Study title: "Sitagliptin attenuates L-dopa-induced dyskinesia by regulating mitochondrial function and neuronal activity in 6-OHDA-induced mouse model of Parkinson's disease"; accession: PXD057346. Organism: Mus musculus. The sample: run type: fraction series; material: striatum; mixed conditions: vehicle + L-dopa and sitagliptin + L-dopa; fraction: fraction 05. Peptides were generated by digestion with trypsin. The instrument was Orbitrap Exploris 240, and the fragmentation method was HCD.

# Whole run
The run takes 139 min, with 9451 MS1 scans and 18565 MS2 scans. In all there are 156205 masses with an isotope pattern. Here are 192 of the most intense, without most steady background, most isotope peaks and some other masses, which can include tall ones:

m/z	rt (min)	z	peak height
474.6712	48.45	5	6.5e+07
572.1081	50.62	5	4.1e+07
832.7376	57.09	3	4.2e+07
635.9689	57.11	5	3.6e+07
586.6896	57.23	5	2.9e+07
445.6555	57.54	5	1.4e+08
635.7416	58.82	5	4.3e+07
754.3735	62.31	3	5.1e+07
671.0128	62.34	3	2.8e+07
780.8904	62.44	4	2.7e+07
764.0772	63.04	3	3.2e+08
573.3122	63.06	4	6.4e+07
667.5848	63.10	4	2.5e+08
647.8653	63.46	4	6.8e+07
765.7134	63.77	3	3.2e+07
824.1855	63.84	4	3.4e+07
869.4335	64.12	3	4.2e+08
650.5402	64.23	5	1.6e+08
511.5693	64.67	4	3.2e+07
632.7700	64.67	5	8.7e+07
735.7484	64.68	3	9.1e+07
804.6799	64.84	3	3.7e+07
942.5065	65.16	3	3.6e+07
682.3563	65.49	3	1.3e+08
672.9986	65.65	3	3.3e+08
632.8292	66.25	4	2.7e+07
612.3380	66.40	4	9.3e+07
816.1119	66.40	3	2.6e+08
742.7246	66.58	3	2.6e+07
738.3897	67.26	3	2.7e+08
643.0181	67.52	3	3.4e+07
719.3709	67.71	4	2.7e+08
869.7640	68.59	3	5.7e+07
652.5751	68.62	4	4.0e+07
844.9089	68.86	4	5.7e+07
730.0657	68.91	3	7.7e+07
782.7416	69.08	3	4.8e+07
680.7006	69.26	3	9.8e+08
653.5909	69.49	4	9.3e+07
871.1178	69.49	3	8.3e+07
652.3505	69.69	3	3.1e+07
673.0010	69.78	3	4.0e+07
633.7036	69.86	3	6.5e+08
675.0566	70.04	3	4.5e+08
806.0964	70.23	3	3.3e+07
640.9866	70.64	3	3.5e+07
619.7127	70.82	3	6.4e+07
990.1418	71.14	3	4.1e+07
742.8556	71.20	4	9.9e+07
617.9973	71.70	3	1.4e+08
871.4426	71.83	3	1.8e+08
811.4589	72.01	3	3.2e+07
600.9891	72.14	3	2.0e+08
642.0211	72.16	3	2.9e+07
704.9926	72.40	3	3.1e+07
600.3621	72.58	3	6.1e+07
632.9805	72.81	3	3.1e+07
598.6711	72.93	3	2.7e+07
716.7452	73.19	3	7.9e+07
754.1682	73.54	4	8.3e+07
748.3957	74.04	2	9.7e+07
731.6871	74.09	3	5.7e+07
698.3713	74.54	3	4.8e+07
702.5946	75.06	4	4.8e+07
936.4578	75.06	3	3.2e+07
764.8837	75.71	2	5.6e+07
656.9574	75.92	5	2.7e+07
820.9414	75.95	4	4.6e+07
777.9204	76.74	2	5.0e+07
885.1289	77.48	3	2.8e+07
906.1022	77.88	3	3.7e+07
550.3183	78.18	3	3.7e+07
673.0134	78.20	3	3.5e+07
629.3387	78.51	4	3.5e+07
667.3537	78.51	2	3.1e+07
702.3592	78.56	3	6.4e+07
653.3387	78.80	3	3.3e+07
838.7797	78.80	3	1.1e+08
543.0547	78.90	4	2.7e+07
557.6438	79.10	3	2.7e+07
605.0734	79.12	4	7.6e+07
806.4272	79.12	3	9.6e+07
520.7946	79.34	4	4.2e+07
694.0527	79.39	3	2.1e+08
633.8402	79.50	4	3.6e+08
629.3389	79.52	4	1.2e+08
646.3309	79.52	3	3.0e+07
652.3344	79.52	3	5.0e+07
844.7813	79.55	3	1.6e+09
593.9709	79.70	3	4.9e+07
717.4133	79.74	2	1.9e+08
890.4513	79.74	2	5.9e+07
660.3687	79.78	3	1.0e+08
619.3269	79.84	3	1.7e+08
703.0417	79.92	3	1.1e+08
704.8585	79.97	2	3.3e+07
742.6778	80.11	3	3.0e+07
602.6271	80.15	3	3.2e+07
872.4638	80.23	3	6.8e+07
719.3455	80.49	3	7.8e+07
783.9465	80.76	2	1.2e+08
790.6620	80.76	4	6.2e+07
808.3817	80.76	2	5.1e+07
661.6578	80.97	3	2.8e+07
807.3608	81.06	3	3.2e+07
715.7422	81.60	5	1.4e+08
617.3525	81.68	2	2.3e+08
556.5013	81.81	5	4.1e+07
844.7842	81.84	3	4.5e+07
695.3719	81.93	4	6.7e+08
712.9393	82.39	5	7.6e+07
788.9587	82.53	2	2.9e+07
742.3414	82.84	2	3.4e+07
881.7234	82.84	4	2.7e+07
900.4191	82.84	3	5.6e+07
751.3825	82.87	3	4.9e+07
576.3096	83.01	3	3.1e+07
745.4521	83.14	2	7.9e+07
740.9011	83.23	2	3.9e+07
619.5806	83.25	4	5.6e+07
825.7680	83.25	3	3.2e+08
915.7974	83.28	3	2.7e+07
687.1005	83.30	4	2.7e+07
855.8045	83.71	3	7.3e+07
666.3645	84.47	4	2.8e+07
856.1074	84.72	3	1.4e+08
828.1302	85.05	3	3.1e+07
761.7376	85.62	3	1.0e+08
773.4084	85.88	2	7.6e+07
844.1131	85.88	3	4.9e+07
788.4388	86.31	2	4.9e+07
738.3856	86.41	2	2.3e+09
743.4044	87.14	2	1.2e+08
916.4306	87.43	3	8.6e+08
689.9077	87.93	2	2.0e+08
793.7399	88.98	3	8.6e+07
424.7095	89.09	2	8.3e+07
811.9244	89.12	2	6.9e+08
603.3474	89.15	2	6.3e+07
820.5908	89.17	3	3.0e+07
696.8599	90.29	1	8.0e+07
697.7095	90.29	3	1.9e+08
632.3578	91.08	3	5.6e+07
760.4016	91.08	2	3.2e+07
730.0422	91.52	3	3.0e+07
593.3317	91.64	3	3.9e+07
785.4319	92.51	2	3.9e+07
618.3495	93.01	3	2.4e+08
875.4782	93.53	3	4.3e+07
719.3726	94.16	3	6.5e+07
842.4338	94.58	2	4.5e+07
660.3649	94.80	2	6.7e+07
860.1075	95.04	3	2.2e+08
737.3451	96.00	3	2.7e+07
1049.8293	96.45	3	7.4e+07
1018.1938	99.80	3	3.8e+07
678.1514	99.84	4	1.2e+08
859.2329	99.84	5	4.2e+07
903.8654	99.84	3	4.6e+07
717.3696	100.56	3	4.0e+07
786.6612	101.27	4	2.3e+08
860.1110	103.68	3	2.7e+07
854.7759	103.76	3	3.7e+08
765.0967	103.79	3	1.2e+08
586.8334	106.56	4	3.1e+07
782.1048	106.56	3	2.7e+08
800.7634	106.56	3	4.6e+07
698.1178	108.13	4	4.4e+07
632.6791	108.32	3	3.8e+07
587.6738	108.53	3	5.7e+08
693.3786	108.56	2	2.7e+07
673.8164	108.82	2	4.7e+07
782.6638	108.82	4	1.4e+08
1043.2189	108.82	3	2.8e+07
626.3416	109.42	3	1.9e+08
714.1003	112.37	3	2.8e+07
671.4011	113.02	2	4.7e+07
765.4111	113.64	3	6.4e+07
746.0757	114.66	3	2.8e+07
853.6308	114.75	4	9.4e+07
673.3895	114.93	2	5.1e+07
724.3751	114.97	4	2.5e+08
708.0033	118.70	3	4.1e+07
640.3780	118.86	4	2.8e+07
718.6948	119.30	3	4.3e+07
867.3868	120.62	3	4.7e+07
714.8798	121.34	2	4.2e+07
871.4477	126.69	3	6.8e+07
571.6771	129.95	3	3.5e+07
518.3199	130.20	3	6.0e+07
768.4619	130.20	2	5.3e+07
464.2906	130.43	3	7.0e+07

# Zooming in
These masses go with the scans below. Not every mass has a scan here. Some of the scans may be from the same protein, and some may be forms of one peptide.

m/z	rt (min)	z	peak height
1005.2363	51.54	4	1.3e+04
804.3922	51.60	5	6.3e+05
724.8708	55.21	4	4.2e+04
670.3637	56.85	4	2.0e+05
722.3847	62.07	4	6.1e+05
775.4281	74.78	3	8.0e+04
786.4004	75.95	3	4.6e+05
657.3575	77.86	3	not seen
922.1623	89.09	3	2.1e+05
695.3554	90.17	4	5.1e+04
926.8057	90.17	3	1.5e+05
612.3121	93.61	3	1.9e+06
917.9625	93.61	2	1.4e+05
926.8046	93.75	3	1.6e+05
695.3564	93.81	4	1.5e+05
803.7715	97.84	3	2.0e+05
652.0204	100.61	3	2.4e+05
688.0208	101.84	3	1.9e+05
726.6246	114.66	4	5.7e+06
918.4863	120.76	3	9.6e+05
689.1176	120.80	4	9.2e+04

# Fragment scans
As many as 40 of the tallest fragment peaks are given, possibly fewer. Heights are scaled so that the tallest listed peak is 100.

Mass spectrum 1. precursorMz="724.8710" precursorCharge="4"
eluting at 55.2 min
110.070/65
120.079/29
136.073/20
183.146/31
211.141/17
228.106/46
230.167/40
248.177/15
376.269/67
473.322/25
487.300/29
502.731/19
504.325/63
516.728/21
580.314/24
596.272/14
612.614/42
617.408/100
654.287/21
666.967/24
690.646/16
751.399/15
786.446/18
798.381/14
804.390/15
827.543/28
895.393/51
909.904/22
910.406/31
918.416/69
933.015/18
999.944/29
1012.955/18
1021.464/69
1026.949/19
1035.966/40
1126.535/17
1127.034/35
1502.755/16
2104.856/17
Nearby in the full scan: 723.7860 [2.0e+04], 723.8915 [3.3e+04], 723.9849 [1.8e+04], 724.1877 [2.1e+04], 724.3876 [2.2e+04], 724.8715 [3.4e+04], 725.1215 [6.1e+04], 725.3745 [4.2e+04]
Interpreted peaks:
617.408  y3
918.416  b15^2+
376.269  y1
110.070  immonium H
504.325  y2
895.393  b7
612.614  b15^3+
230.167  whole tag
183.146  int. PI-28
910.406  b15-17^2+ isotope
999.944  b16^2+
120.079  immonium F
487.300  y2-17
827.543  y5
666.967  b16^3+
909.904  b15-17^2+
516.728  b8^2+
654.287  b10^2+
136.073  immonium Y
1026.949  b17-17^2+
786.446  y12-18^2+
933.015  y14^2+
211.141  int. PI
690.646  b17^3+
596.272  b4
798.381  b20^3+
Best match: RYEFQGNHFQVTRGDYAPILQK[TMT6plex]
Assignment confidence: 0.45
Competing matches: RYEFQGNHFQVTRGDYAPIIQK[TMT6plex] (prob. 0.45)
Source protein: Dipeptidyl peptidase 3 (Dpp3, Q99KK7)

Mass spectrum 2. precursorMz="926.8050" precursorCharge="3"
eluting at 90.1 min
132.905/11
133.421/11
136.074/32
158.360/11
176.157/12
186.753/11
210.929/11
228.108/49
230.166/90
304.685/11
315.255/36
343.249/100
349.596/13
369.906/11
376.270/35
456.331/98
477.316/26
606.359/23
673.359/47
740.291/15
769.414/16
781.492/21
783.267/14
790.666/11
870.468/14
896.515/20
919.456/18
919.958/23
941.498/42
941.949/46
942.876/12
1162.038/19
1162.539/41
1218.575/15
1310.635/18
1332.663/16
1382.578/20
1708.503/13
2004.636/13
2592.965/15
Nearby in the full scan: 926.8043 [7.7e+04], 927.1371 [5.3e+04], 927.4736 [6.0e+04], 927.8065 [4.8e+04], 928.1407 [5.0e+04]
Interpreted peaks:
343.249  b1
456.331  b2
230.166  whole tag
941.949  y13^2+
941.498  y6
1162.539  y17^2+ isotope
315.255  a1
376.270  y1
136.074  immonium Y
477.316  y2
919.958  b13^2+ isotope
606.359  y3
781.492  b5
896.515  b6
1162.038  y17^2+
919.456  b13^2+
1332.663  y9
769.414  y4
1218.575  y18^2+
870.468  y5
Best match: [TMT6plex]-LLPLN[Deamidated]DC[Carbamidomethyl]RYALYDATYETK[TMT6plex]
Assignment confidence: 0.95
Competing matches: none in contention
Source protein: Cofilin-2 (Cfl2, P45591)

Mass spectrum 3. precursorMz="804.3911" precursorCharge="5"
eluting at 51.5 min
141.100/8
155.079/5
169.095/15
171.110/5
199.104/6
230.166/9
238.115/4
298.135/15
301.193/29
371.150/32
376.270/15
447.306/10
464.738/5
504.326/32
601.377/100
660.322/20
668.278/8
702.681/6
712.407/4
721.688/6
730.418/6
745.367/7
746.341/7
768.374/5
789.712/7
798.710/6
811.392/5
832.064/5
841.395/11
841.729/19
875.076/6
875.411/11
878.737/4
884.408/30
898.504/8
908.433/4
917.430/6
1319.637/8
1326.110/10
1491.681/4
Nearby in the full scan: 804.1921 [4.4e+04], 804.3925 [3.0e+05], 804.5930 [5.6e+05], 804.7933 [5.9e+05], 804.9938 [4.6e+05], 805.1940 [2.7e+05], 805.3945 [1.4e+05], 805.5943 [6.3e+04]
Interpreted peaks:
601.377  y4
371.150  int. PTGD
504.326  y3
884.408  b18^3+
301.193  y4^2+
660.322  b8^2+
841.729  b17^3+ isotope
169.095  int. PA
298.135  int. PAE
376.270  y1
841.395  b17^3+
447.306  y2
1326.110  b18^2+
230.166  whole tag
1319.637  b8
141.100  int. PA-28
898.504  y7
746.341  b10^2+
745.367  b15^3+
199.104  int. PT
721.688  b14^3+
702.681  b13^3+
917.430  b19^3+
798.710  b16^3+
730.418  y5
171.110  int. PT-28
464.738  b5^2+
155.079  int. PG
712.407  y5-18
1491.681  b10
Best match: [TMT6plex]-ERFHEYLDGDK[TMT6plex]QEGAC[Carbamidomethyl]QEVPTGDPAEPGAK[TMT6plex]
Assignment confidence: 0.99
Competing matches: none in contention
Source protein: tRNA-dihydrouridine(47) synthase [NAD(P)(+)]-like (Dus3l, Q91XI1)

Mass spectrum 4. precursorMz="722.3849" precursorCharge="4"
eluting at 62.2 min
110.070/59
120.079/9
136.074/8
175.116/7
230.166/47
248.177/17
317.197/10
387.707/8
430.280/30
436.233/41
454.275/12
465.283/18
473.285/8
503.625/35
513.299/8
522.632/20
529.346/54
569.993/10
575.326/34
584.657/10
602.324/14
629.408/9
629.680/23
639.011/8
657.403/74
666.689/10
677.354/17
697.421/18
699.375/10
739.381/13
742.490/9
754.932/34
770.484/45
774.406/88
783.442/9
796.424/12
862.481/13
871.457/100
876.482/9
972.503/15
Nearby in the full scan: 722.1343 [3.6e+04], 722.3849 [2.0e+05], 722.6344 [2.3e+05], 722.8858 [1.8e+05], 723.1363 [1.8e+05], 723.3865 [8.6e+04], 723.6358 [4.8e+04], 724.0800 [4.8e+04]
Interpreted peaks:
871.457  y6
774.406  y5
657.403  b4
110.070  immonium H
529.346  b3
230.166  whole tag
770.484  b5
436.233  y6^2+
503.625  b9^3+
754.932  b9^2+
430.280  b2
522.632  b10^3+
697.421  b8^2+
465.283  b8^3+
677.354  y4
972.503  y7
602.324  int. EK[TMT6plex]N[Deamidated]
739.381  int. HEK[TMT6plex]N[Deamidated]
454.275  b6^2+
796.424  int. PPK[TMT6plex]ED
699.375  int. PK[TMT6plex]ED
317.197  b1
584.657  b11^3+
783.442  b10^2+
876.482  b11^2+
742.490  a5
629.408  a4
473.285  int. K[TMT6plex]N[Deamidated]
136.074  immonium Y
639.011  b12^3+
387.707  y5^2+
Best match: [TMT6plex]-SLVQIHEK[TMT6plex]N[Deamidated]GWYTPPK[TMT6plex]EDG
Assignment confidence: 0.90
Competing matches: [TMT6plex]-SIVQIHEK[TMT6plex]N[Deamidated]GWYTPPK[TMT6plex]EDG (prob. 0.10)
Source protein: Ubiquitin-conjugating enzyme E2 Q1 (Ube2q1, Q7TSS2) (or a close relative)

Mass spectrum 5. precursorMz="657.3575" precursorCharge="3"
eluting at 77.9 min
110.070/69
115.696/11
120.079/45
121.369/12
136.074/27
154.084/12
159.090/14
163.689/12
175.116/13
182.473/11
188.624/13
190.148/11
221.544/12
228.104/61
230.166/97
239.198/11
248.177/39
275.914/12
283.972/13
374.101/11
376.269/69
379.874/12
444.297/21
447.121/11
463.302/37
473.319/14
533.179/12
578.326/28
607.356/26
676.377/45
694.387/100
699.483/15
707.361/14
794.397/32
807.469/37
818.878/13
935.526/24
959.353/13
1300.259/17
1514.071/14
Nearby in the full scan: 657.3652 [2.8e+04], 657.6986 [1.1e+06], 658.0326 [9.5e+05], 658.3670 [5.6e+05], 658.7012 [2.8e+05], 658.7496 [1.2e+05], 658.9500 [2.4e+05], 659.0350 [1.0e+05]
Interpreted peaks:
694.387  b4
230.166  whole tag
376.269  y1
676.377  b4-18
807.469  b5
463.302  y2
794.397  y5
578.326  y3
136.074  immonium Y
607.356  b3
935.526  b6
444.297  b2
707.361  y4
Best match: [TMT6plex]-LTYSLQQLSEDSK[TMT6plex]
Assignment confidence: 0.99
Competing matches: none in contention
Source protein: Protocadherin-16 (Dchs1, E9PVD3)

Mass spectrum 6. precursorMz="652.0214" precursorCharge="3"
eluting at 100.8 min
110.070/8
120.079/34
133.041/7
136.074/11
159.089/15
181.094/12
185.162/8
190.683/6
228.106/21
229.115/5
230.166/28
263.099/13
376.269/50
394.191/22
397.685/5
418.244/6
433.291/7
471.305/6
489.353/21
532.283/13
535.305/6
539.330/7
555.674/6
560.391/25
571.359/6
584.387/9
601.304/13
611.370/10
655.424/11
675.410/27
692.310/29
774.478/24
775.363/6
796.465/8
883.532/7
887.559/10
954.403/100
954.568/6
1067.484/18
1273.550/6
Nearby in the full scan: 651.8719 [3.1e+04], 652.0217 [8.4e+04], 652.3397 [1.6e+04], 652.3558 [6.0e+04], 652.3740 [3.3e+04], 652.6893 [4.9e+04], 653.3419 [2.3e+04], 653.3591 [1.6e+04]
Interpreted peaks:
954.403  b6
376.269  y1
120.079  immonium F
692.310  b4
230.166  whole tag
675.410  y4
560.391  y3
774.478  y5
489.353  y2
1067.484  b7
532.283  b3
263.099  int. FD
887.559  y6
133.041  immonium C(cam)
418.244  b2
229.115  int. DI
Best match: [TMT6plex]-STNC[Carbamidomethyl]FDIIVDAIK[TMT6plex]
Assignment confidence: 0.99
Competing matches: none in contention
Source protein: Kelch repeat and BTB domain-containing protein 3 (Kbtbd3, Q8BHI4)

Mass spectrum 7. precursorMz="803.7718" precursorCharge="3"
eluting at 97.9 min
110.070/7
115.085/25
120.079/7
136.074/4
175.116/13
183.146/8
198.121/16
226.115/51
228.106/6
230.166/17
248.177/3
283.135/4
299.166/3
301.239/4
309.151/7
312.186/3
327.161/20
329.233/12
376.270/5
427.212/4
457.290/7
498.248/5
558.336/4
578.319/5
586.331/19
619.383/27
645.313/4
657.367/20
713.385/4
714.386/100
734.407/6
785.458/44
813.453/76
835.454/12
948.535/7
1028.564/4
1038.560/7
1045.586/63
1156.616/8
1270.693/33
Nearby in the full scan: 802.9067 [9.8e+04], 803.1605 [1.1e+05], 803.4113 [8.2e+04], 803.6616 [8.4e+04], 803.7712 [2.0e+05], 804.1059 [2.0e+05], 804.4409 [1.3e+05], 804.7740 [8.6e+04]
Interpreted peaks:
714.386  b5
813.453  b6
1045.586  y9
226.115  int. PQ
785.458  a6
1270.693  y11
619.383  y5
327.161  int. PQT
657.367  b4
586.331  b3
230.166  whole tag
198.121  int. PQ-28
175.116  y1
329.233  b1
835.454  y7
1156.616  y10-17
948.535  y8
309.151  int. PQT-18
1038.560  b8
120.079  immonium F
457.290  b2
734.407  y6
578.319  y10-18^2+
498.248  int. PLTDA
645.313  int. PLTDAF
558.336  a3
301.239  a1
1028.564  y9-17
427.212  int. PLTD
312.186  int. PLT
Best match: [TMT6plex]-VQEAGVPQTPQPLTDAFLLR
Assignment confidence: 0.99
Competing matches: none in contention
Source protein: Alpha-tocopherol transfer protein (Ttpa, Q8BWP5)

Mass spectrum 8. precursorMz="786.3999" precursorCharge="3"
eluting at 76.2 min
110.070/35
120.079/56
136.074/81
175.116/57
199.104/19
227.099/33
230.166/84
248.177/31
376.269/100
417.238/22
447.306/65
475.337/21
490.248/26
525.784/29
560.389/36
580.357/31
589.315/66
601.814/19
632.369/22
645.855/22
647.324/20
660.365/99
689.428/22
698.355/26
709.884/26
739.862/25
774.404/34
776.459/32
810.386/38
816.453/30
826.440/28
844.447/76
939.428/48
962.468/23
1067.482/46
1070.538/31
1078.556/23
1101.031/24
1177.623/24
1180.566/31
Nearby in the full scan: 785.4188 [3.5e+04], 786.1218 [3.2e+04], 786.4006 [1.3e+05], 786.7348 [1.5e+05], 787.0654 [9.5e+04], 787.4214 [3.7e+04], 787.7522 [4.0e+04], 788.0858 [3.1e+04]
Interpreted peaks:
230.166  whole tag
136.074  immonium Y
589.315  b8^2+
175.116  y1
939.428  y7
1067.482  y8
810.386  y6
774.404  b11^2+
1180.566  y9
709.884  b10^2+
490.248  b6^2+
698.355  b4-17
1177.623  b8
962.468  b6-17
1078.556  b7
417.238  y3
645.855  b9^2+
647.324  y5
Best match: [TMT6plex]-AEREYTVVLQEYTELER
Assignment confidence: 0.99
Competing matches: none in contention
Source protein: Cerebellar degeneration-related protein 2-like (Cdr2l, A2A6T1)

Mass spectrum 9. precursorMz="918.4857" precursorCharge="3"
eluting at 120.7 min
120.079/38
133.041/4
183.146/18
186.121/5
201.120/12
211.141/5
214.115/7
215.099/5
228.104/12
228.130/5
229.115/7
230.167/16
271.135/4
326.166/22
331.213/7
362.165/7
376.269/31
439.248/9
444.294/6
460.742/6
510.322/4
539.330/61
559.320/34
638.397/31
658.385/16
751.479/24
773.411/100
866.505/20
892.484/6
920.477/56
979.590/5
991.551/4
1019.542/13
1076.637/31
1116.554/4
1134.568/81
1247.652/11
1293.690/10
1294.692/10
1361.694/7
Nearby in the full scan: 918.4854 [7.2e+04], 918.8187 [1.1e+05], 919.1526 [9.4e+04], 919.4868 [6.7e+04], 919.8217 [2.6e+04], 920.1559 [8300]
Interpreted peaks:
773.411  b5
1134.568  b8
539.330  y2
920.477  b6
120.079  immonium F
559.320  b3
1076.637  y7
376.269  y1
638.397  y3
751.479  y4
326.166  int. PID
866.505  y5
183.146  int. PI-28
658.385  b4
230.167  whole tag
1019.542  b7
201.120  int. ID-28
1247.652  b9
1294.692  y9 isotope
1293.690  y9
439.248  int. PIDL
331.213  b1
362.165  int. VDF
1361.694  b10
229.115  int. ID
214.115  int. NV
892.484  a6
444.294  b2
228.130  int. IN
211.141  int. PI
186.121  int. NV-28
979.590  y6
215.099  int. DV
133.041  immonium C(cam)
991.551  a7
1116.554  b8-18
271.135  int. NVG
Best match: [TMT6plex]-TIDVDFVDINVGC[Carbamidomethyl]PIDLVYK[TMT6plex]
Assignment confidence: 0.99
Competing matches: none in contention
Source protein: tRNA-dihydrouridine(47) synthase [NAD(P)(+)]-like (Dus3l, Q91XI1)

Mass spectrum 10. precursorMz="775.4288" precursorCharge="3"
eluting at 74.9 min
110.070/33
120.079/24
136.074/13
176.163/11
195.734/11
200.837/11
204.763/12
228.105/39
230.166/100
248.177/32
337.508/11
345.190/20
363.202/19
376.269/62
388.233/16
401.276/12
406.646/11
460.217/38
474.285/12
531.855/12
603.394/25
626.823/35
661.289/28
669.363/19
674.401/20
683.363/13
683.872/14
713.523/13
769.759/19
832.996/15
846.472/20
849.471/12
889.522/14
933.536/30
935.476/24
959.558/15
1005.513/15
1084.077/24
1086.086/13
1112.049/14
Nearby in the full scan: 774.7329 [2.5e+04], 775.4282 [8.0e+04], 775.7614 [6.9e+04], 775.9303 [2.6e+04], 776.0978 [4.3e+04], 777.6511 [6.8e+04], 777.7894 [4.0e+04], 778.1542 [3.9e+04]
Interpreted peaks:
230.166  whole tag
376.269  y1
460.217  b2
626.823  b7^2+
661.289  b4
603.394  y4
120.079  immonium F
345.190  b1
846.472  y6
769.759  p-17^3+
959.558  y7
889.522  y12^2+
683.363  b8^2+
Best match: [TMT6plex]-DN[Deamidated]SNK[TMT6plex]FSLLNEGGIK[TMT6plex]
Assignment confidence: 0.95
Competing matches: none in contention
Source protein: CUB and sushi domain-containing protein 3 (Csmd3, Q80T79)

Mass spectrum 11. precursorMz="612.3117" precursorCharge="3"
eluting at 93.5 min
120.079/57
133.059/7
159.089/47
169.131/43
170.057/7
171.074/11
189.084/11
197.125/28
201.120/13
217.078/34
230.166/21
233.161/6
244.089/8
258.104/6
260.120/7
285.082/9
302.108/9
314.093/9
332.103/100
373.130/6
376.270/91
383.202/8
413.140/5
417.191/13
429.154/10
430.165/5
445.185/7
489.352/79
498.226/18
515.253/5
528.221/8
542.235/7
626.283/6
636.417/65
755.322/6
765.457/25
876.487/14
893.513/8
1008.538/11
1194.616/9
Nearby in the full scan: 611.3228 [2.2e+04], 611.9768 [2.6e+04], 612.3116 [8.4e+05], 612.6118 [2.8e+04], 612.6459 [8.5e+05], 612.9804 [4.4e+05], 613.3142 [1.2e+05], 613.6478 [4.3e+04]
Interpreted peaks:
332.103  b3
376.270  y1
489.352  y2
636.417  y3
120.079  immonium F
159.089  immonium W
169.131  int. PV-28
217.078  b2
197.125  int. PV
765.457  y4
230.166  whole tag
498.226  int. PVWD
876.487  y5-17
417.191  a4
1008.538  y6
189.084  a2
302.108  int. WD
314.093  b3-18
1194.616  y7
244.089  int. DQ
893.513  y5
383.202  int. PVW
445.185  b4
542.235  b5
626.283  int. PVWDQ
755.322  int. PVWDQE
258.104  int. QE
373.130  int. DQE
430.165  int. WDQ
Best match: TDDIPVWDQEFLK[TMT6plex]
Assignment confidence: 0.99
Competing matches: none in contention
Source protein: S-phase kinase-associated protein 1 (Skp1, Q9WTX5)

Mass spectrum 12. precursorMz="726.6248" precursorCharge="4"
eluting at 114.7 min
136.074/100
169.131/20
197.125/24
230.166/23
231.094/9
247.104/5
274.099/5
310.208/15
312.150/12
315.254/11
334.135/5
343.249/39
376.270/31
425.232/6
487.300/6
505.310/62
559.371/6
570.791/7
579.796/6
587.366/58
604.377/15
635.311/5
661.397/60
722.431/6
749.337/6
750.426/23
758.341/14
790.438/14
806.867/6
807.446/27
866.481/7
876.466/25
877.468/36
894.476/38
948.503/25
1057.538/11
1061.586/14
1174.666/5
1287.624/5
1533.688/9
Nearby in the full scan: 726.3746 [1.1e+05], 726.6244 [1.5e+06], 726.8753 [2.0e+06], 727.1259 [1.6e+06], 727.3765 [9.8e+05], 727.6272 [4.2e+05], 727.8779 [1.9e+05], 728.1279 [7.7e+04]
Interpreted peaks:
136.074  immonium Y
505.310  y2
661.397  y4
587.366  b3
343.249  b1
894.476  b6
877.468  y6
376.270  y1
807.446  b5
948.503  y7
876.466  b6-18
197.125  int. PV
230.166  whole tag
750.426  b4
169.131  int. PV-28
604.377  y3
310.208  int. PVI
1061.586  y8
790.438  y5
312.150  int. DPV
315.254  a1
1057.538  b7
231.094  int. TE
1533.688  b11
866.481  a6
722.431  a4
487.300  y2-18
425.232  int. DPVI
559.371  a3
274.099  int. SEG
1287.624  b9
1174.666  y9
Best match: [TMT6plex]-IPFYGSYTEMDPVIIASEGVEK[TMT6plex]
Assignment confidence: 0.99
Competing matches: none in contention
Source protein: Signal recognition particle subunit SRP54 (Srp54, P14576)

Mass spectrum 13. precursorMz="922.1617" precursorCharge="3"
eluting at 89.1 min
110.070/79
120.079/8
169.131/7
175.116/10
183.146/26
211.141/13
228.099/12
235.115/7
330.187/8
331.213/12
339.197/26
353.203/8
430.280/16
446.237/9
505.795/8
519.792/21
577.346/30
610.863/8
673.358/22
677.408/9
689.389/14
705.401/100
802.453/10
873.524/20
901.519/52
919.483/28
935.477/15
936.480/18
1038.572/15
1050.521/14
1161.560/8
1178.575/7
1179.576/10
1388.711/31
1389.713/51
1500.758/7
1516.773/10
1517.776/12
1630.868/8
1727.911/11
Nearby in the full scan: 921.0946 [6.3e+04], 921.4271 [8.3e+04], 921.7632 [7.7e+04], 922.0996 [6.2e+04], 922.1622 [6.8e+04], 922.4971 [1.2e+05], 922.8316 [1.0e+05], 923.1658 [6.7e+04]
Interpreted peaks:
705.401  b4
110.070  immonium H
901.519  b6
1389.713  y12 isotope
1388.711  y12
577.346  b3
919.483  y8
339.197  int. PIQ
183.146  int. PI-28
519.792  b7^2+
873.524  a6
430.280  b2
1038.572  b7
1050.521  y9
211.141  int. PI
1517.776  y13 isotope
331.213  b1
1516.773  y13
802.453  b5
175.116  y1
677.408  a4
120.079  immonium F
1161.560  y10-17
1178.575  y10
235.115  int. HP
Best match: [TMT6plex]-TVFQPVHPIQPIQMPAFTTVQR
Assignment confidence: 0.99
Competing matches: none in contention
Source protein: CCR4-NOT transcription complex subunit 10 (Cnot10, Q8BH15)

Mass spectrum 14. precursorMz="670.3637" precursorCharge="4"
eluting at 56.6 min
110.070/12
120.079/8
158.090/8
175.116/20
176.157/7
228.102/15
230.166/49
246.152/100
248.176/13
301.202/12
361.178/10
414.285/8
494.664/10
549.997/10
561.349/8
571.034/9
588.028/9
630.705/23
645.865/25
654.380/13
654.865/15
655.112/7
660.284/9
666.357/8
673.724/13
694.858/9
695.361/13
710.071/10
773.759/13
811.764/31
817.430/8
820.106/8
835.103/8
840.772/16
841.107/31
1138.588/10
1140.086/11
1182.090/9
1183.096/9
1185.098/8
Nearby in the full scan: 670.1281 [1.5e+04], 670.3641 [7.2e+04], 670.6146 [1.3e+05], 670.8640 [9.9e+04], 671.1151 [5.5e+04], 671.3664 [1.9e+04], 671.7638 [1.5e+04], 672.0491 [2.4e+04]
Interpreted peaks:
246.152  y2
230.166  whole tag
811.764  b16^3+
645.865  b8^2+
630.705  b11^3+
175.116  y1
695.361  y10^2+ isotope
301.202  b1
549.997  b9^3+
361.178  y3
694.858  y10^2+
120.079  immonium F
158.090  y1-17
561.349  b3
414.285  b2
Best match: [TMT6plex]-ALFGK[TMT6plex]EADK[TMT6plex]LEQANDDAR
Assignment confidence: 0.99
Competing matches: none in contention
Source protein: Trafficking protein particle complex subunit 5 (Trappc5, Q9CQA1)

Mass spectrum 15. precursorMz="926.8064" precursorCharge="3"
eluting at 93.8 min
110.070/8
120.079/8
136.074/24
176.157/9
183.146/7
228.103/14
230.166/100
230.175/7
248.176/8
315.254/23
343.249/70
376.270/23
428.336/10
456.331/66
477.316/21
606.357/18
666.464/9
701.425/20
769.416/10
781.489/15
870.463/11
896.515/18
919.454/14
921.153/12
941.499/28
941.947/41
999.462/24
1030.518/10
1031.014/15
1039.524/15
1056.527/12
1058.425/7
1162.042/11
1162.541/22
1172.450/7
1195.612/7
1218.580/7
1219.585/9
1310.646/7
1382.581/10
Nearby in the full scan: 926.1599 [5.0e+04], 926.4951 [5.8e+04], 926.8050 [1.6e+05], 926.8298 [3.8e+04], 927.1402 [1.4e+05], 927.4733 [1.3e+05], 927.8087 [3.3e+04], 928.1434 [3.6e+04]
Same precursor as scan 2, but 4 min later. The peaks in common include scan 2's y2, y3, y4, y5, y6, y13^2+, y17^2+ and y18^2+.
Interpreted peaks:
230.166  whole tag
343.249  b1
456.331  b2
941.947  y13^2+
941.499  y6
999.462  y14^2+
136.074  immonium Y
315.254  a1
376.270  y1
1162.541  y17^2+ isotope
477.316  y2
606.357  y3
896.515  b6
781.489  b5
1039.524  b7-17
919.454  b13^2+
1056.527  y7
1162.042  y17^2+
870.463  y5
428.336  a2
769.416  y4
666.464  b4
1219.585  y8
1195.612  b8-17
1218.580  y18^2+
Best match: [TMT6plex]-LLPLN[Deamidated]DC[Carbamidomethyl]RYALYDATYETK[TMT6plex]
Assignment confidence: 0.99
Competing matches: none in contention
Source protein: Cofilin-2 (Cfl2, P45591)

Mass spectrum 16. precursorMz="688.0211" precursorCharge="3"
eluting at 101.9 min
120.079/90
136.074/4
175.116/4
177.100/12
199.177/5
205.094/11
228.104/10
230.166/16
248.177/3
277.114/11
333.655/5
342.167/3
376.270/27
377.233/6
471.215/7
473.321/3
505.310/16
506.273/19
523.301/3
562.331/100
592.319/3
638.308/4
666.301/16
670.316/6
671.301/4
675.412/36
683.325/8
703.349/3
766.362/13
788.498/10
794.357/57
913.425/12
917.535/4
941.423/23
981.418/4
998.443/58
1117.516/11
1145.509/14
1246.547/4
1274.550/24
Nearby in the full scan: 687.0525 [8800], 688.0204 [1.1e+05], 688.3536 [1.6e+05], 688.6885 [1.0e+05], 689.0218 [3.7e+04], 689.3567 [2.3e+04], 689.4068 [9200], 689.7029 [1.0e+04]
Interpreted peaks:
562.331  y3
120.079  immonium F
998.443  b6
794.357  b4
675.412  y4
376.270  y1
1274.550  b8
941.423  b5
506.273  b2
505.310  y2
666.301  b3
230.166  whole tag
1145.509  b7
766.362  a4
177.100  int. FG-28
913.425  a5
1117.516  a7
205.094  int. FG
277.114  int. FE
788.498  y5
377.233  b1
981.418  b6-17
638.308  a3
917.535  y6
Best match: [TMT6plex]-FEC[Carbamidomethyl]QFGFELIGEK[TMT6plex]
Assignment confidence: 0.99
Competing matches: none in contention
Source protein: CUB and sushi domain-containing protein 3 (Csmd3, Q80T79)

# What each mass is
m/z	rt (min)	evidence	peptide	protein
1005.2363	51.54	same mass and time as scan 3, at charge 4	[TMT6plex]-ERFHEYLDGDK[TMT6plex]QEGAC[Carbamidomethyl]QEVPTGDPAEPGAK[TMT6plex]	Dus3l
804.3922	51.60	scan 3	[TMT6plex]-ERFHEYLDGDK[TMT6plex]QEGAC[Carbamidomethyl]QEVPTGDPAEPGAK[TMT6plex]	Dus3l
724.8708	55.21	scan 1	RYEFQGNHFQVTRGDYAPILQK[TMT6plex] (I or L uncertain)	Dpp3
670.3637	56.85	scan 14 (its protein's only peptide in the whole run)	[TMT6plex]-ALFGK[TMT6plex]EADK[TMT6plex]LEQANDDAR	Trappc5 (rests on one peptide)
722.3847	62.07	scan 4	[TMT6plex]-SLVQIHEK[TMT6plex]N[Deamidated]GWYTPPK[TMT6plex]EDG	Ube2q1 (or a close relative)
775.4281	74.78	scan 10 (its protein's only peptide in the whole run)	[TMT6plex]-DN[Deamidated]SNK[TMT6plex]FSLLNEGGIK[TMT6plex]	Csmd3 (rests on one peptide)
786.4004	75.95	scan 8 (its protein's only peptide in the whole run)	[TMT6plex]-AEREYTVVLQEYTELER	Cdr2l (rests on one peptide)
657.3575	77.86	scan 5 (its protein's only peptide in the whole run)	[TMT6plex]-LTYSLQQLSEDSK[TMT6plex]	Dchs1 (rests on one peptide)
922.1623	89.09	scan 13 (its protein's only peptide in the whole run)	[TMT6plex]-TVFQPVHPIQPIQMPAFTTVQR	Cnot10 (rests on one peptide)
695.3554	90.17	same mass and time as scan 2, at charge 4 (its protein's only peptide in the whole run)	[TMT6plex]-LLPLN[Deamidated]DC[Carbamidomethyl]RYALYDATYETK[TMT6plex]	Cfl2 (rests on one peptide)
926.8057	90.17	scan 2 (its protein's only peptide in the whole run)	[TMT6plex]-LLPLN[Deamidated]DC[Carbamidomethyl]RYALYDATYETK[TMT6plex]	Cfl2 (rests on one peptide)
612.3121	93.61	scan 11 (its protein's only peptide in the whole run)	TDDIPVWDQEFLK[TMT6plex]	Skp1 (rests on one peptide)
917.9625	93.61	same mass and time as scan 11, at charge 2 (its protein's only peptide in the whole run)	TDDIPVWDQEFLK[TMT6plex]	Skp1 (rests on one peptide)
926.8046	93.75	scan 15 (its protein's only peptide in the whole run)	[TMT6plex]-LLPLN[Deamidated]DC[Carbamidomethyl]RYALYDATYETK[TMT6plex]	Cfl2 (rests on one peptide)
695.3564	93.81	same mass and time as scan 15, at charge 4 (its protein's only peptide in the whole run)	[TMT6plex]-LLPLN[Deamidated]DC[Carbamidomethyl]RYALYDATYETK[TMT6plex]	Cfl2 (rests on one peptide)
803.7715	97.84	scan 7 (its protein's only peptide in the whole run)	[TMT6plex]-VQEAGVPQTPQPLTDAFLLR	Ttpa (rests on one peptide)
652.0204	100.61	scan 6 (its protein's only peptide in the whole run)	[TMT6plex]-STNC[Carbamidomethyl]FDIIVDAIK[TMT6plex]	Kbtbd3 (rests on one peptide)
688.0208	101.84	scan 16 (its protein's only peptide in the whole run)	[TMT6plex]-FEC[Carbamidomethyl]QFGFELIGEK[TMT6plex]	Csmd3 (rests on one peptide)
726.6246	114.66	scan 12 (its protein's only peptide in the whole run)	[TMT6plex]-IPFYGSYTEMDPVIIASEGVEK[TMT6plex]	Srp54 (rests on one peptide)
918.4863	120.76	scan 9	[TMT6plex]-TIDVDFVDINVGC[Carbamidomethyl]PIDLVYK[TMT6plex]	Dus3l
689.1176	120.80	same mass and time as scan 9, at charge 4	[TMT6plex]-TIDVDFVDINVGC[Carbamidomethyl]PIDLVYK[TMT6plex]	Dus3l

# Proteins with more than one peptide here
- Scans 3 and 9: 2 peptides of tRNA-dihydrouridine(47) synthase [NAD(P)(+)]-like (Dus3l, Q91XI1). These scans cover residues 35-64 and 371-390 of its 637 residues.
- Scans 10 and 16: 2 peptides of CUB and sushi domain-containing protein 3 (Csmd3, Q80T79). These scans cover residues 466-480 and 688-700 of its 3707 residues.